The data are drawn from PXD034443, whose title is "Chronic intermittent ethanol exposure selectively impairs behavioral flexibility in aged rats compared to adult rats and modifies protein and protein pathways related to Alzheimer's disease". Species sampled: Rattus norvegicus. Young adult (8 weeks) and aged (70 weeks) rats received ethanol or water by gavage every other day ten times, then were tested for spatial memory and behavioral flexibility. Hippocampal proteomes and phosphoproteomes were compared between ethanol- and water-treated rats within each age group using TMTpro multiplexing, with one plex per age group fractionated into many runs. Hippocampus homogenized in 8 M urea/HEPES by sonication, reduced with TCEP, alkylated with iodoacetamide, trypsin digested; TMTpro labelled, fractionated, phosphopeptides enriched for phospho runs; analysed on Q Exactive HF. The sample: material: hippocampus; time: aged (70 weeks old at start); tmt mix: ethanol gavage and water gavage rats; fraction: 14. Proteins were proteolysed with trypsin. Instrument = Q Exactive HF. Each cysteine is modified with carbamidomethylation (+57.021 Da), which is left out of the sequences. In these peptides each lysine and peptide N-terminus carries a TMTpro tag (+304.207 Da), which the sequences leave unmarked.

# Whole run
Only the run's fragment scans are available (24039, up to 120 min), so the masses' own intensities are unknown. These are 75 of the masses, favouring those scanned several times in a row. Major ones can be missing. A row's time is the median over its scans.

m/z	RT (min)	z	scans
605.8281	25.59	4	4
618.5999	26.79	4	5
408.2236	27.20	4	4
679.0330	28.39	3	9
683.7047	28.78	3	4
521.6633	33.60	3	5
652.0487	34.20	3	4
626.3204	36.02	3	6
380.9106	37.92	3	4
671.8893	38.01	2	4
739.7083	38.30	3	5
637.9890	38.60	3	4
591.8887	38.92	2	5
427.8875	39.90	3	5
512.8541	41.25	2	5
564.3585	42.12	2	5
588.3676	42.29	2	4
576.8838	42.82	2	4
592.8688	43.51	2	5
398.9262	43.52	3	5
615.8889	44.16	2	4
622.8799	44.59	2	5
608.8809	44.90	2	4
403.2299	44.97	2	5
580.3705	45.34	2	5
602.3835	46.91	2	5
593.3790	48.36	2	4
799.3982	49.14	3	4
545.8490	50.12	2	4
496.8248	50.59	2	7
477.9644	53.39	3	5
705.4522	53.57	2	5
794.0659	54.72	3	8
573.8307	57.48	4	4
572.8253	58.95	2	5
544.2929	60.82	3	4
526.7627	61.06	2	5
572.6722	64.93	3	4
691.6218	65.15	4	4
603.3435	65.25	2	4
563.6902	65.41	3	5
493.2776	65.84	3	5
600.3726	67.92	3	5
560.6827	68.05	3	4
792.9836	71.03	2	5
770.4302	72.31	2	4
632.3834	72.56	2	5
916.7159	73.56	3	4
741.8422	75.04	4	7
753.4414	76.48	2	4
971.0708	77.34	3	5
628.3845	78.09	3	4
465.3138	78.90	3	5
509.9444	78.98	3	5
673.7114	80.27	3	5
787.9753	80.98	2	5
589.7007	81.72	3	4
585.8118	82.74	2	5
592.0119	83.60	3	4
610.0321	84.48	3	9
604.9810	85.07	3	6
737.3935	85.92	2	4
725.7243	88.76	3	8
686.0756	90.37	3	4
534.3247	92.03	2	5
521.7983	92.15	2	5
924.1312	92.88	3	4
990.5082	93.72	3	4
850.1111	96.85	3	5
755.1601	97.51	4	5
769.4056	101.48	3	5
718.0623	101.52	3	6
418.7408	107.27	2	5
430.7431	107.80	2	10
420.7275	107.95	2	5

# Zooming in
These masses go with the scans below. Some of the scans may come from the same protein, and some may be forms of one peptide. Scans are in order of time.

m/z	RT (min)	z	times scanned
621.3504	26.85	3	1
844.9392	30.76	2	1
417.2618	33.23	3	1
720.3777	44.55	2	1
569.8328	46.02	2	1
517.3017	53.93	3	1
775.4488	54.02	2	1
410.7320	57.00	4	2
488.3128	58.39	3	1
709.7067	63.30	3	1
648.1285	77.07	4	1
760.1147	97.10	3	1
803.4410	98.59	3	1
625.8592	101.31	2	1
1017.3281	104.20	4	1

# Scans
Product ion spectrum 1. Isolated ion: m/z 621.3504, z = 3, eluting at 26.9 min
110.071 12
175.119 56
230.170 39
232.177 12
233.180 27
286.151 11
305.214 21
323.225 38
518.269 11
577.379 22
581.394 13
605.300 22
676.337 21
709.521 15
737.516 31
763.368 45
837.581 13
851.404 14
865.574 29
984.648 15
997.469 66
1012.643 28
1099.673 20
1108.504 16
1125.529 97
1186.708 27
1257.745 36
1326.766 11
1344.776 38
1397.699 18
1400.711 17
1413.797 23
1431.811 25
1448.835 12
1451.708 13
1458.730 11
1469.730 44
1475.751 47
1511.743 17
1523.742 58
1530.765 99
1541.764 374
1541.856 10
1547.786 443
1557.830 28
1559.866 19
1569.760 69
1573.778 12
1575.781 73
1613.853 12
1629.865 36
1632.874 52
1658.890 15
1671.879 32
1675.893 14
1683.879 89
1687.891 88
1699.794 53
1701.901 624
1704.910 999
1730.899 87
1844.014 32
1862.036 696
Assigned peaks: 175.119 is y1+, 518.269 is y4+, 605.300 is y5+, 676.337 is y6+, 763.368 is y7+, 997.469 is y9+, 1125.529 is y10+, 737.516 is b1+, 865.574 is b2+, 1012.643 is b3+, 1099.673 is b4+, 1186.708 is b5+, 1257.745 is b6+, 1344.776 is b7+, 1431.811 is b8+, 1559.866 is b9+, 286.151 is y2-NH3+, 1108.504 is y10-NH3+, 1326.766 is b7-H2O+, 1413.797 is b8-H2O+, 1541.856 is b9-H2O+, 709.521 is a1+, 837.581 is a2+, 984.648 is a3+, 1862.036 is precursor+, 305.214 is tag ion
Ranking: {"KQFSSASSQQR": "fairly confident"}
From: Translation initiation factor eIF2B subunit gamma (Eif2b3, P70541)

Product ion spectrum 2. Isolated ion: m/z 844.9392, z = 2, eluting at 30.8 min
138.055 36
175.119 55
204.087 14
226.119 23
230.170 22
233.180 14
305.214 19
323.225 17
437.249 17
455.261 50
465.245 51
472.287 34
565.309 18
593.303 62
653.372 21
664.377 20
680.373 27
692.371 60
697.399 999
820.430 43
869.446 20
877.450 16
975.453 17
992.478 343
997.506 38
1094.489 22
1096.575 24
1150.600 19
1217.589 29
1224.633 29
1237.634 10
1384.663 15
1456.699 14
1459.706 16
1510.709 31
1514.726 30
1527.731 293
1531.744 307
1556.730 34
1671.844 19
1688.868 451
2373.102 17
Assigned peaks: 175.119 is y1+, 472.287 is y4+, 697.399 is y6+, 869.446 is y8+, 997.506 is y9+, 1096.575 is y10+, 1224.633 is y11+, 465.245 is b1+, 593.303 is b2+, 692.371 is b3+, 820.430 is b4+, 877.450 is b5+, 992.478 is b6+, 1217.589 is b8+, 455.261 is y4-NH3+, 680.373 is y6-NH3+, 975.453 is b6-NH3+, 437.249 is a1+, 565.309 is a2+, 664.377 is a3+, 1688.868 is precursor+, 226.119 is int. PQ, 305.214 is tag ion
Ranking: {"CQVQGDPQPTVR": "confident"}
From: Roundabout guidance receptor 2 (Robo2, A0ABK0LCL0)

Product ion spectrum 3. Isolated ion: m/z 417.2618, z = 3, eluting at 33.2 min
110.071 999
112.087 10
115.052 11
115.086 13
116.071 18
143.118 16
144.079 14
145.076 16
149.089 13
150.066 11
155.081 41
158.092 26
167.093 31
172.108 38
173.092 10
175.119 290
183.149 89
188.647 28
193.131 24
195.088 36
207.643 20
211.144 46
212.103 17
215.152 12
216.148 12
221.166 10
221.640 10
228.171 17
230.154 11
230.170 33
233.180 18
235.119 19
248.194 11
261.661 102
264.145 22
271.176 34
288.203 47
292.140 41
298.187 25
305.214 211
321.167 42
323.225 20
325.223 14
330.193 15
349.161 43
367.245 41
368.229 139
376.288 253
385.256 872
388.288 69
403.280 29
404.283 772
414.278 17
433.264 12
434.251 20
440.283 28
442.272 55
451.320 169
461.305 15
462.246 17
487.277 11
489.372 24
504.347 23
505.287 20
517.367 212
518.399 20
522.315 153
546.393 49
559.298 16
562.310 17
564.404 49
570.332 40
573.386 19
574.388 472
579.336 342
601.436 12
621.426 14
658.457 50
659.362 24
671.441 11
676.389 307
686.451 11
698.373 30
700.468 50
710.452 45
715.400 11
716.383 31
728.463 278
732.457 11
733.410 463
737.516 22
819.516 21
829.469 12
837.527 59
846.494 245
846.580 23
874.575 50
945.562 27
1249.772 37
Assigned peaks: 175.119 is y1+, 288.203 is y2+, 385.256 is y3+, 193.131 is y3++, 522.315 is y4+, 261.661 is y4++, 579.336 is y5+, 676.389 is y6+, 733.410 is y7+, 846.494 is y8+, 404.283 is b1+, 517.367 is b2+, 574.388 is b3+, 671.441 is b4+, 728.463 is b5+, 433.264 is b6++, 158.092 is y1-NH3+, 271.176 is y2-NH3+, 367.245 is y3-H2O+, 368.229 is y3-NH3+, 505.287 is y4-NH3+, 562.310 is y5-NH3+, 659.362 is y6-NH3+, 716.383 is y7-NH3+, 829.469 is y8-NH3+, 710.452 is b5-H2O+, 376.288 is a1+, 489.372 is a2+, 546.393 is a3+, 700.468 is a5+, 1249.772 is precursor+, 155.081 is int. GP, 167.093 is int. GH-CO, 183.149 is int. PI-CO, 195.088 is int. GH, 211.144 is int. PI, 212.103 is int. GPG, 235.119 is int. HP, 292.140 is int. PGH, 349.161 is int. GPGH, 110.071 is Imm-H, 112.087 is Imm-R-NH3, 305.214 is tag ion
Ranking: {"VIGPGHPIR": "confident"}
From: Myelin-oligodendrocyte glycoprotein (Mog, Q63345)

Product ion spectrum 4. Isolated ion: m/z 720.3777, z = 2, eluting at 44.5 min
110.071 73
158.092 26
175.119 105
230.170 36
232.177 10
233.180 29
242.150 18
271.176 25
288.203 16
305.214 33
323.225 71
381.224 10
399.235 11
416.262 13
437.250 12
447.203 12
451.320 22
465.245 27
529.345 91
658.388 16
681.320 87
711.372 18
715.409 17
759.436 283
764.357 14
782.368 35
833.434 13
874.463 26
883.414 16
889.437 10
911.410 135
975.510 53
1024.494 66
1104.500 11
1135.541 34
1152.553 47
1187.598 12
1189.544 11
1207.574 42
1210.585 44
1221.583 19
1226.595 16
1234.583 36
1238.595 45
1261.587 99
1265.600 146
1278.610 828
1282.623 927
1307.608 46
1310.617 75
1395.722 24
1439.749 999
Assigned peaks: 175.119 is y1+, 288.203 is y2+, 416.262 is y3+, 529.345 is y4+, 658.388 is y5+, 759.436 is y6+, 874.463 is y7+, 975.510 is y8+, 465.245 is b1+, 681.320 is b3+, 782.368 is b4+, 911.410 is b5+, 1024.494 is b6+, 1152.553 is b7+, 158.092 is y1-NH3+, 271.176 is y2-NH3+, 399.235 is y3-NH3+, 764.357 is b4-H2O+, 437.250 is a1+, 883.414 is a5+, 711.372 is precursor-H2O++, 1439.749 is precursor+, 305.214 is tag ion
Ranking: {"CTDTELQLR": "confident"}
From: Phosphatidylinositol 3,4,5-trisphosphate-dependent Rac exchanger 1 protein (Prex1, A0A8I6GLR6)

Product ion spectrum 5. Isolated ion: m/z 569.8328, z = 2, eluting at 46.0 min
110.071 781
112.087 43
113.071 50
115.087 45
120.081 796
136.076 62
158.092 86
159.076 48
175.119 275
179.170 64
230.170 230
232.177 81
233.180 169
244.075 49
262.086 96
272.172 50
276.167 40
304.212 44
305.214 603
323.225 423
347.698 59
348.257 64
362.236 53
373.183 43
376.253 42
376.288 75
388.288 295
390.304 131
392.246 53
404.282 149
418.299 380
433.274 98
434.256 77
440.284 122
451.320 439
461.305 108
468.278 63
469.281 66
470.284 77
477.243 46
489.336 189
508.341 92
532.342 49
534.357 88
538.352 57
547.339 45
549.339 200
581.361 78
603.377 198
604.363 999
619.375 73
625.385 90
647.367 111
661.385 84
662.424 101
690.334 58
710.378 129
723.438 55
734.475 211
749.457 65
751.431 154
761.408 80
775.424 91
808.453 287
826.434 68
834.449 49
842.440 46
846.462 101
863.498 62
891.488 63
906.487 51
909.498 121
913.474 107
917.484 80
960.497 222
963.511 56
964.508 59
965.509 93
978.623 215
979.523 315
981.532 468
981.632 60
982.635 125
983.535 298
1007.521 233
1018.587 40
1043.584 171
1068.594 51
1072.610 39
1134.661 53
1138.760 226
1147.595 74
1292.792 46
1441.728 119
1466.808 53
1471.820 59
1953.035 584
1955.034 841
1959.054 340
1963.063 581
Assigned peaks: 175.119 is y1+, 276.167 is y2+, 477.243 is y4+, 418.299 is b1+, 549.339 is b2+, 662.424 is b3+, 749.457 is b4+, 863.498 is b5+, 158.092 is y1-NH3+, 373.183 is y3-NH3+, 390.304 is a1+, 112.087 is Imm-R-NH3, 305.214 is tag ion
Ranking: {"LMISNTR": "fairly confident"}
From: Roundabout guidance receptor 2 (Robo2, A0ABK0LCL0)

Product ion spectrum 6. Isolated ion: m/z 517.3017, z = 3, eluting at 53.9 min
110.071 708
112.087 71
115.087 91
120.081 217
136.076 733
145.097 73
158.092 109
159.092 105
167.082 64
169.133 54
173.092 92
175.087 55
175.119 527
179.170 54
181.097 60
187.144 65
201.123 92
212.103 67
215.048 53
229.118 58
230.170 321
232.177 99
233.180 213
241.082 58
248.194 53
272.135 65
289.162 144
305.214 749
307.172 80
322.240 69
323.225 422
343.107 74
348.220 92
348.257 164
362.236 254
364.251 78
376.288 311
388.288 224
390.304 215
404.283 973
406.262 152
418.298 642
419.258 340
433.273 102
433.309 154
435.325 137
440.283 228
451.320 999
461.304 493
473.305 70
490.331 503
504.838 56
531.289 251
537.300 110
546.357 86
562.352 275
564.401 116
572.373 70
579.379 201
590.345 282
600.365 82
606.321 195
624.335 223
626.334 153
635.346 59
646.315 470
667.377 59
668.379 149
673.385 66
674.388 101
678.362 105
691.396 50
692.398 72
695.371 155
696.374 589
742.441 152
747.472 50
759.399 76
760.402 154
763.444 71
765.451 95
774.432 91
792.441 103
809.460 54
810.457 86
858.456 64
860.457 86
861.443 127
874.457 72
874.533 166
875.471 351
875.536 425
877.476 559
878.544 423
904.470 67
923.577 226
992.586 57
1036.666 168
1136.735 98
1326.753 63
Assigned peaks: 451.320 is y1+, 579.379 is y2+, 742.441 is y3+, 406.262 is b1+, 537.300 is b2+, 624.335 is b3+, 695.371 is b4+, 433.309 is y1-H2O+, 562.352 is y2-NH3+, 606.321 is b3-H2O+, 667.377 is a4+, 136.076 is Imm-Y, 305.214 is tag ion
Ranking: {"TMSAIYQK": "confident"}
From: Striatin-interacting protein 1 (Strip1, G3V8E2)

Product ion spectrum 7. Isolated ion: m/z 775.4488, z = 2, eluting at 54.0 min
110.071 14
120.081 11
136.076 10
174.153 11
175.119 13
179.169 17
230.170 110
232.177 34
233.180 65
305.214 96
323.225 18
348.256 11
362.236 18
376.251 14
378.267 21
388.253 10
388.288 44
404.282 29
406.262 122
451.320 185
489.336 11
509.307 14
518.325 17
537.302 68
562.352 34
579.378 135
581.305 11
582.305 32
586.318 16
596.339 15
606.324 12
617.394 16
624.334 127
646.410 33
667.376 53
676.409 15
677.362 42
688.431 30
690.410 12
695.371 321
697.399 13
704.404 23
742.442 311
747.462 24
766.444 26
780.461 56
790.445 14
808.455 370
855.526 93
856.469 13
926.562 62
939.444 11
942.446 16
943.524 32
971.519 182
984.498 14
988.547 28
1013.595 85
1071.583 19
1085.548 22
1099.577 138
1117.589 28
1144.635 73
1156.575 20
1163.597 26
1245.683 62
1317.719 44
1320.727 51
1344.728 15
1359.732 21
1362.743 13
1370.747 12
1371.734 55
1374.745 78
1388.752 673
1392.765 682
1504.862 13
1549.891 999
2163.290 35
Same neutral mass as scan 6, in a different charge state and at about the same time. Shared peaks include that scan's b1+, b2+, b3+, b4+, y1+, y2+ and y3+.
Assigned peaks: 451.320 is y1+, 579.378 is y2+, 742.442 is y3+, 855.526 is y4+, 926.562 is y5+, 1013.595 is y6+, 1144.635 is y7+, 406.262 is b1+, 537.302 is b2+, 624.334 is b3+, 695.371 is b4+, 808.455 is b5+, 971.519 is b6+, 1099.577 is b7+, 562.352 is y2-NH3+, 606.324 is b3-H2O+, 677.362 is b4-H2O+, 790.445 is b5-H2O+, 378.267 is a1+, 509.307 is a2+, 596.339 is a3+, 667.376 is a4+, 780.461 is a5+, 943.524 is a6+, 1071.583 is a7+, 766.444 is precursor-H2O++, 1549.891 is precursor+, 136.076 is Imm-Y, 305.214 is tag ion
Ranking: {"TMSAIYQK": "confident"}
From: Striatin-interacting protein 1 (Strip1, G3V8E2)

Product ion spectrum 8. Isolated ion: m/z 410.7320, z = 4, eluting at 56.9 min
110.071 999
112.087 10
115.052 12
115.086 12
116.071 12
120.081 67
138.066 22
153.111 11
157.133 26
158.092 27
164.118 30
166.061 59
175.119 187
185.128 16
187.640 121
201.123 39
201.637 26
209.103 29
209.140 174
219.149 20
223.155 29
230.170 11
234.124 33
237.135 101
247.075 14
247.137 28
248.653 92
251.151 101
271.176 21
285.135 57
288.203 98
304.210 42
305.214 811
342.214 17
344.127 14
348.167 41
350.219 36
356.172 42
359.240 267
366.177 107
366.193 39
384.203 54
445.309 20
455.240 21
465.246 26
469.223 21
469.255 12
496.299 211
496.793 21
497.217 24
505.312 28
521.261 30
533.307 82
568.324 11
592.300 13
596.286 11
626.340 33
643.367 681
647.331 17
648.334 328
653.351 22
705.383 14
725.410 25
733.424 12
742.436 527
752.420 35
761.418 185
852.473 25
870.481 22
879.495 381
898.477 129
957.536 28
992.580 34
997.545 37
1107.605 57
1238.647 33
Assigned peaks: 175.119 is y1+, 288.203 is y2+, 359.240 is y3+, 496.299 is y4+, 248.653 is y4++, 643.367 is y5+, 742.436 is y6+, 879.495 is y7+, 992.580 is y8+, 496.793 is y8++, 1107.605 is y9+, 1238.647 is y10+, 533.307 is b2+, 648.334 is b3+, 761.418 is b4+, 898.477 is b5+, 997.545 is b6+, 158.092 is y1-NH3+, 271.176 is y2-NH3+, 342.214 is y3-NH3+, 626.340 is y5-NH3+, 725.410 is y6-NH3+, 505.312 is a2+, 733.424 is a4+, 870.481 is a5+, 157.133 is int. AL-CO, 185.128 is int. AL, 209.103 is int. HA, 209.140 is int. HV-CO, 223.155 is int. LH-CO, 237.135 is int. HV, 247.075 is int. MD, 251.151 is int. LH, 285.135 is int. FH, 350.219 is int. LHV, 356.172 is int. FHA, 366.177 is int. DLH, 384.203 is int. HVF, 455.240 is int. VFHA, 465.246 is int. DLHV, 469.255 is int. FHAL, 497.217 is int. MDLH, 521.261 is int. HVFH, 110.071 is Imm-H, 112.087 is Imm-R-NH3, 120.081 is Imm-F, 305.214 is tag ion
Ranking: {"PMDLHVFHALR": "confident"}
From: Prolow-density lipoprotein receptor-related protein 1 (Lrp1, G3V928)

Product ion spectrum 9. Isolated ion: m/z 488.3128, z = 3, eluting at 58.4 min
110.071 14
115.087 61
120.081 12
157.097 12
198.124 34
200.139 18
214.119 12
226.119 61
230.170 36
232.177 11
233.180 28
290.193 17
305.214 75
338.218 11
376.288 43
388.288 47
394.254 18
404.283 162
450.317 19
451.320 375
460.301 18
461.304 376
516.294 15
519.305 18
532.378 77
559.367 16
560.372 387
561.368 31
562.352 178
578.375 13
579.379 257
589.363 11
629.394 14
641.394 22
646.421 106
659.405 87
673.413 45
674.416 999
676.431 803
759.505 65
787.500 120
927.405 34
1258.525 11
Assigned peaks: 451.320 is y1+, 579.379 is y3+, 290.193 is y3++, 676.431 is y4+, 674.416 is b5+, 787.500 is b6+, 561.368 is y3-H2O+, 562.352 is y3-NH3+, 659.405 is y4-NH3+, 646.421 is a5+, 759.505 is a6+, 226.119 is int. PAG, 305.214 is tag ion
Ranking: {"AAGGLLPAGK": "fairly confident"}
From: Striatin-interacting protein 1 (Strip1, G3V8E2)

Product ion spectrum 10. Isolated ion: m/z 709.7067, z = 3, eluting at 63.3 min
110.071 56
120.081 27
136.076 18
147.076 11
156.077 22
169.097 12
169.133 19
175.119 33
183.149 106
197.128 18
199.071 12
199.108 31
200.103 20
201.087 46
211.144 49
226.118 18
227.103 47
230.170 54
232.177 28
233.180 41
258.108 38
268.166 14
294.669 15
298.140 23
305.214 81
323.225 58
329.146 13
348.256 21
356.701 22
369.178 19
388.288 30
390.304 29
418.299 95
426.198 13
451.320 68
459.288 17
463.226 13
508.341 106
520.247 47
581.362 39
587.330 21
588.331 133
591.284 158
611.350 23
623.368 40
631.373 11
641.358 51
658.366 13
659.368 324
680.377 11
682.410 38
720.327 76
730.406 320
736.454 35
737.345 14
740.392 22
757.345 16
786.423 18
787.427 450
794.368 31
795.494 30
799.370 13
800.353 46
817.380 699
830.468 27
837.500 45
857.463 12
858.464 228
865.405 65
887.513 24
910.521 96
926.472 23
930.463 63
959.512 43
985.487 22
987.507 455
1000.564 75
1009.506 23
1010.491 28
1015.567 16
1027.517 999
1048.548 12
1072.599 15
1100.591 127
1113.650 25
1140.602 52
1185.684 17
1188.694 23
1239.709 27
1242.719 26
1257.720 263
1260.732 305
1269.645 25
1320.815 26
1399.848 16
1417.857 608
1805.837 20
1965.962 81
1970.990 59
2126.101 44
Assigned peaks: 175.119 is y1+, 463.226 is y5+, 520.247 is y6+, 591.284 is y7+, 720.327 is y8+, 817.380 is y9+, 930.463 is y10+, 1027.517 is y11+, 1140.602 is y12+, 1269.645 is y13+, 459.288 is b2+, 588.331 is b3+, 659.368 is b4+, 730.406 is b5+, 787.427 is b6+, 858.464 is b7+, 987.507 is b8+, 1100.591 is b9+, 799.370 is y9-H2O+, 800.353 is y9-NH3+, 1009.506 is y11-H2O+, 1010.491 is y11-NH3+, 641.358 is b4-H2O+, 631.373 is a4+, 830.468 is a7+, 959.512 is a8+, 1072.599 is a9+, 183.149 is int. LP-CO, 199.108 is int. PE-CO, 200.103 is int. AAG, 201.087 is int. EA, 211.144 is int. LP, 227.103 is int. PE, 258.108 is int. GEA, 298.140 is int. PEA, 329.146 is int. GEAA, 305.214 is tag ion
Ranking: {"PGEAAGAELPLPEAGGSGSR": "confident"}
From: NAC alpha domain containing (Nacad, A0ABK0L8A8)

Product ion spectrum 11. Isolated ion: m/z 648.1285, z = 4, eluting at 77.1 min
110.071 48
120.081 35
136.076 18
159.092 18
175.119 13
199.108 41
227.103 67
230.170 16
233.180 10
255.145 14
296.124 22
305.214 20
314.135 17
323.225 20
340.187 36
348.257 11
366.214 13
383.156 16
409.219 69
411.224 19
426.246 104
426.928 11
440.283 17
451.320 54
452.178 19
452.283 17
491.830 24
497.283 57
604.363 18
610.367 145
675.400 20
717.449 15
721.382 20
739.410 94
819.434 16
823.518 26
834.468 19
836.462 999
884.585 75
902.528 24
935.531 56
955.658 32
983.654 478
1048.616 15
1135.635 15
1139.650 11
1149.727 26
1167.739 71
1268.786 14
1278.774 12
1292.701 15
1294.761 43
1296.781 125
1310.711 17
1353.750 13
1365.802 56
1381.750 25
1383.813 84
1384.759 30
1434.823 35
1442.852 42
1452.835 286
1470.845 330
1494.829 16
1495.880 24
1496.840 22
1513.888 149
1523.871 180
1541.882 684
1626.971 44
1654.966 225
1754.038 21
Assigned peaks: 175.119 is y1+, 426.246 is y4+, 497.283 is y5+, 610.367 is y6+, 739.410 is y7+, 836.462 is y8+, 935.531 is y9+, 1048.616 is y10+, 452.283 is b1+, 884.585 is b2+, 983.654 is b3+, 1167.739 is b5+, 1296.781 is b6+, 1383.813 is b7+, 1470.845 is b8+, 1541.882 is b9+, 1654.966 is b10+, 1754.038 is b11+, 255.145 is y2-NH3+, 409.219 is y4-NH3+, 819.434 is y8-NH3+, 1149.727 is b5-H2O+, 1278.774 is b6-H2O+, 1365.802 is b7-H2O+, 1452.835 is b8-H2O+, 1523.871 is b9-H2O+, 955.658 is a3+, 1268.786 is a6+, 1442.852 is a8+, 1513.888 is a9+, 1626.971 is a10+, 199.108 is int. PE-CO, 227.103 is int. PE, 296.124 is int. PSE-H2O, 314.135 is int. PSE, 340.187 is int. PEL, 411.224 is int. PELA, 120.081 is Imm-F, 305.214 is tag ion
Ranking: {"FKVPSESSALVPELAPGPR": "confident"}
From: NAC alpha domain containing (Nacad, A0ABK0L8A8)

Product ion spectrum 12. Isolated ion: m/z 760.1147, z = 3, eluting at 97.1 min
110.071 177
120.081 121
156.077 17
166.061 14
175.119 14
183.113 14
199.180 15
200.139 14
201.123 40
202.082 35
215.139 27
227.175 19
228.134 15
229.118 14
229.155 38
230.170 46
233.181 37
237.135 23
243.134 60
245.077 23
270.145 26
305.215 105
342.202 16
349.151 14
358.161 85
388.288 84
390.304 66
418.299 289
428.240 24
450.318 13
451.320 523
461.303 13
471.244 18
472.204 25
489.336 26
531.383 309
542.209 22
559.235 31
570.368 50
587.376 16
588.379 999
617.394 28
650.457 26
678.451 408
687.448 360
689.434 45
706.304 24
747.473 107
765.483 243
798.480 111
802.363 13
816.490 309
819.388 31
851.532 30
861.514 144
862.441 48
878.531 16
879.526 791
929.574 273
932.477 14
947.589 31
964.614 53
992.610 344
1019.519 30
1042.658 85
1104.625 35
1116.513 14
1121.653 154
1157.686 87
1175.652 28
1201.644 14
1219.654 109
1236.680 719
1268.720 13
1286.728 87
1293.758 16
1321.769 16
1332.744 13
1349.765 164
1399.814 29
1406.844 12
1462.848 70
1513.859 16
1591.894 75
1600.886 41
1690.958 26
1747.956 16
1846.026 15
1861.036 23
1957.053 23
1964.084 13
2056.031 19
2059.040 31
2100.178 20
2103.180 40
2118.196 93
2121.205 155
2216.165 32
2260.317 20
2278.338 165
Assigned peaks: 451.320 is y1+, 588.379 is y2+, 687.448 is y3+, 816.490 is y4+, 929.574 is y5+, 1042.658 is y6+, 1157.686 is y7+, 1286.728 is y8+, 1399.814 is y9+, 1513.859 is y10+, 1600.886 is y11+, 1747.956 is y12+, 1861.036 is y13+, 418.299 is b1+, 531.383 is b2+, 678.451 is b3+, 765.483 is b4+, 879.526 is b5+, 992.610 is b6+, 1121.653 is b7+, 1236.680 is b8+, 1349.765 is b9+, 1462.848 is b10+, 1591.894 is b11+, 1690.958 is b12+, 570.368 is y2-H2O+, 798.480 is y4-H2O+, 1268.720 is y8-H2O+, 747.473 is b4-H2O+, 861.514 is b5-H2O+, 1104.625 is b7-NH3+, 1219.654 is b8-NH3+, 1332.744 is b9-NH3+, 390.304 is a1+, 650.457 is a3+, 851.532 is a5+, 964.614 is a6+, 1321.769 is a9+, 2278.338 is precursor+, 199.180 is int. IL-CO, 200.139 is int. NI-CO, 201.123 is int. DI-CO, 202.082 is int. SN, 215.139 is int. IE-CO, 227.175 is int. IL, 228.134 is int. NI, 229.118 is int. DI, 237.135 is int. VH, 243.134 is int. IE, 245.077 is int. ED, 342.202 is int. DIL, 349.151 is int. FSN, 358.161 is int. IED, 471.244 is int. IEDI, 472.204 is int. NIED, 110.071 is Imm-H, 120.081 is Imm-F, 305.215 is tag ion
Ranking: {"ILFSNIEDILEVHK": "confident"}
From: Phosphatidylinositol 3,4,5-trisphosphate-dependent Rac exchanger 1 protein (Prex1, A0A8I6GLR6)

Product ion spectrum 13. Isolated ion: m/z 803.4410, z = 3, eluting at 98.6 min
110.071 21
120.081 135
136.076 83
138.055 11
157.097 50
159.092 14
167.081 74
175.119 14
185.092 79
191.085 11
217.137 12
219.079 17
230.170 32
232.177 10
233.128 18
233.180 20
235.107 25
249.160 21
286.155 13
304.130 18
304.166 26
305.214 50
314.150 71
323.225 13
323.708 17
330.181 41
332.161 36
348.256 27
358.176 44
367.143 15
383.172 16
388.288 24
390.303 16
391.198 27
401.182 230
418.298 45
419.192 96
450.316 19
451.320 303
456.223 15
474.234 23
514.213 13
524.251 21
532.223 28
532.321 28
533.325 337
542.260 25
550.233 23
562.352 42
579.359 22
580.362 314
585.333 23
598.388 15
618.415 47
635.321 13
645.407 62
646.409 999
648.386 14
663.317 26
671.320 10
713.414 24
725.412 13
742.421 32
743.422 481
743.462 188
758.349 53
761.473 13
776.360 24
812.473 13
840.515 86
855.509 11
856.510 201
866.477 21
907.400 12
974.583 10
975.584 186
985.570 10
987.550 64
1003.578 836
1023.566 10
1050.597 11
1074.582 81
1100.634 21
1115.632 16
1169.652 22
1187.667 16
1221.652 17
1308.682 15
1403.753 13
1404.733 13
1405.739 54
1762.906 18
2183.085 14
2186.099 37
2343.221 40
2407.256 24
Assigned peaks: 451.320 is y1+, 580.362 is y2+, 743.422 is y3+, 856.510 is y4+, 987.550 is y5+, 1074.582 is y6+, 1221.652 is y7+, 1308.682 is y8+, 1405.739 is y9+, 1762.906 is y12+, 418.298 is b1+, 533.325 is b2+, 646.409 is b3+, 743.462 is b4+, 840.515 is b5+, 1003.578 is b6+, 1100.634 is b7+, 1187.667 is b8+, 562.352 is y2-H2O+, 725.412 is y3-H2O+, 985.570 is b6-H2O+, 1169.652 is b8-H2O+, 1403.753 is b10-H2O+, 390.303 is a1+, 618.415 is a3+, 975.584 is a6+, 157.097 is int. PS-CO, 167.081 is int. PS-H2O, 185.092 is int. PS, 191.085 is int. SM-CO, 219.079 is int. SM, 235.107 is int. SF, 314.150 is int. PSF-H2O, 332.161 is int. PSF, 358.176 is int. PPY, 419.192 is int. PSFS, 542.260 is int. PPYPS, 550.233 is int. PSFSM, 663.317 is int. PSFSML, 120.081 is Imm-F, 136.076 is Imm-Y, 305.214 is tag ion
Ranking: {"LDLPPYPSFSMLYEK": "confident"}
From: HECT-type E3 ubiquitin transferase (Hecw2, D4ADD3)

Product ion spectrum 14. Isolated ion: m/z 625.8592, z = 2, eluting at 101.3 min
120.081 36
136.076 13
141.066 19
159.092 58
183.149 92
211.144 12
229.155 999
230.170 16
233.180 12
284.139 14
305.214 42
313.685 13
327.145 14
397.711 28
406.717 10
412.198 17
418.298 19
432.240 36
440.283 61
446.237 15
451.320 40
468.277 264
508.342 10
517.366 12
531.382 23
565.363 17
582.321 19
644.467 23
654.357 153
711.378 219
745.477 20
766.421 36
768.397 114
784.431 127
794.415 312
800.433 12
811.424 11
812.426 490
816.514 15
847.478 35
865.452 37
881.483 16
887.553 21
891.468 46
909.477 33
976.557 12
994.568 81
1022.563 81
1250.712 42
Assigned peaks: 229.155 is y2+, 468.277 is b1+, 654.357 is b2+, 711.378 is b3+, 812.426 is b4+, 909.477 is b5+, 1022.563 is b6+, 211.144 is y2-H2O+, 794.415 is b4-H2O+, 891.468 is b5-H2O+, 440.283 is a1+, 784.431 is a4+, 881.483 is a5+, 994.568 is a6+, 1250.712 is precursor+, 136.076 is Imm-Y, 159.092 is Imm-W, 305.214 is tag ion
Ranking: {"YWGTPIPL": "fairly confident"}
From: Isoleucine--tRNA ligase, cytoplasmic (Iars1, F1LS86)

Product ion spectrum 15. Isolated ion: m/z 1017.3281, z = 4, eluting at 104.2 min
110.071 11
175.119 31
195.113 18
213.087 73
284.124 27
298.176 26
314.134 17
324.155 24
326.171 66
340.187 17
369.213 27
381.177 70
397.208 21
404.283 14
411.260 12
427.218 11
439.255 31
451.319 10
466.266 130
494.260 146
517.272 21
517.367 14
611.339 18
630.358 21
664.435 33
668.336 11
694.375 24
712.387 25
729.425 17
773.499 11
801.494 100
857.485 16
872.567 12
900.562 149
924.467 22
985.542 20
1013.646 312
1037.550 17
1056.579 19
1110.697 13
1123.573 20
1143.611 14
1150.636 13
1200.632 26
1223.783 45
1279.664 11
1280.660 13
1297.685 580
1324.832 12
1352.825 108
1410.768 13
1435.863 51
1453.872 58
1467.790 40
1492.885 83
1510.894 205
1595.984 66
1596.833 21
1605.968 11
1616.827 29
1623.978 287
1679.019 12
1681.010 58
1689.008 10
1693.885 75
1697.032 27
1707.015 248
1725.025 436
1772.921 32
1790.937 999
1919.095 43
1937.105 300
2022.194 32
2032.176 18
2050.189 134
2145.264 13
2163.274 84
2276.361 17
Assigned peaks: 175.119 is y1+, 195.113 is y3++, 517.272 is y4+, 630.358 is y5+, 729.425 is y6+, 857.485 is y7+, 985.542 is y8+, 1056.579 is y9+, 1143.611 is y10+, 1200.632 is y11+, 1297.685 is y12+, 1410.768 is y13+, 1467.790 is y14+, 1596.833 is y15+, 1693.885 is y16+, 1790.937 is y17+, 404.283 is b1+, 517.367 is b2+, 664.435 is b3+, 801.494 is b4+, 900.562 is b5+, 1013.646 is b6+, 1110.697 is b7+, 1223.783 is b8+, 1352.825 is b9+, 1453.872 is b10+, 1510.894 is b11+, 1623.978 is b12+, 1725.025 is b13+, 1937.105 is b15+, 2050.189 is b16+, 2163.274 is b17+, 2276.361 is b18+, 1279.664 is y12-H2O+, 1280.660 is y12-NH3+, 1772.921 is y17-H2O+, 1435.863 is b10-H2O+, 1492.885 is b11-H2O+, 1605.968 is b12-H2O+, 1707.015 is b13-H2O+, 1919.095 is b15-H2O+, 2032.176 is b16-H2O+, 2145.264 is b17-H2O+, 773.499 is a4+, 872.567 is a5+, 1324.832 is a9+, 1595.984 is a12+, 1697.032 is a13+, 2022.194 is a16+, 213.087 is int. PD, 284.124 is int. PEG, 314.134 is int. TPD, 324.155 is int. PPE, 326.171 is int. PDI, 340.187 is int. PLE, 369.213 is int. GLTP, 381.177 is int. PPEG, 397.208 is int. PEGI, 427.218 is int. LTPD, 439.255 is int. PDIL, 494.260 is int. PPEGI, 611.339 is int. PLETGL, 110.071 is Imm-H
Ranking: {"VLFHVLPLETGLTPDILIPPEGIPGSAQQVIQVDR": "confident"}
From: Mitogen-activated protein kinase kinase kinase kinase (Map4k2, A6HZG5)

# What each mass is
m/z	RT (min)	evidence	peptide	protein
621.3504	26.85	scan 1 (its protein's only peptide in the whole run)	KQFSSASSQQR	Eif2b3 (rests on one peptide)
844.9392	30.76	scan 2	CQVQGDPQPTVR	Robo2
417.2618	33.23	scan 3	VIGPGHPIR	Mog
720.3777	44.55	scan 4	CTDTELQLR	Prex1
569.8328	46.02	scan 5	LMISNTR	Robo2
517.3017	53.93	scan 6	TMSAIYQK	Strip1
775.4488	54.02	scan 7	TMSAIYQK	Strip1
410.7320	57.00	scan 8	PMDLHVFHALR	Lrp1
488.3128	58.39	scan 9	AAGGLLPAGK	Strip1
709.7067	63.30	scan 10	PGEAAGAELPLPEAGGSGSR	Nacad
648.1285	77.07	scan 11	FKVPSESSALVPELAPGPR	Nacad
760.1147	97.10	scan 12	ILFSNIEDILEVHK	Prex1
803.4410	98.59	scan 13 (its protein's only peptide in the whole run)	LDLPPYPSFSMLYEK	Hecw2 (rests on one peptide)
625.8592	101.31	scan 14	YWGTPIPL	Iars1
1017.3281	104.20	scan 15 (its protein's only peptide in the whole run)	VLFHVLPLETGLTPDILIPPEGIPGSAQQVIQVDR	Map4k2 (rests on one peptide)

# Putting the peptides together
- Scans 2 and 5: 2 peptides of Roundabout guidance receptor 2 (Robo2, A0ABK0LCL0). These scans cover residues 188-194 and 246-257 of its 1554 residues.
- Scans 4 and 12: 2 peptides of Phosphatidylinositol 3,4,5-trisphosphate-dependent Rac exchanger 1 protein (Prex1, A0A8I6GLR6). These scans cover residues 93-106 and 1301-1309 of its 1646 residues.
- Scans 6, 7 and 9: 2 peptides of Striatin-interacting protein 1 (Strip1, G3V8E2). These scans cover residues 93-102 and 790-797 of its 892 residues.
- Scans 10 and 11: 2 peptides of NAC alpha domain containing (Nacad, A0ABK0L8A8). These scans cover residues 56-75 and 1593-1611 of its 1670 residues.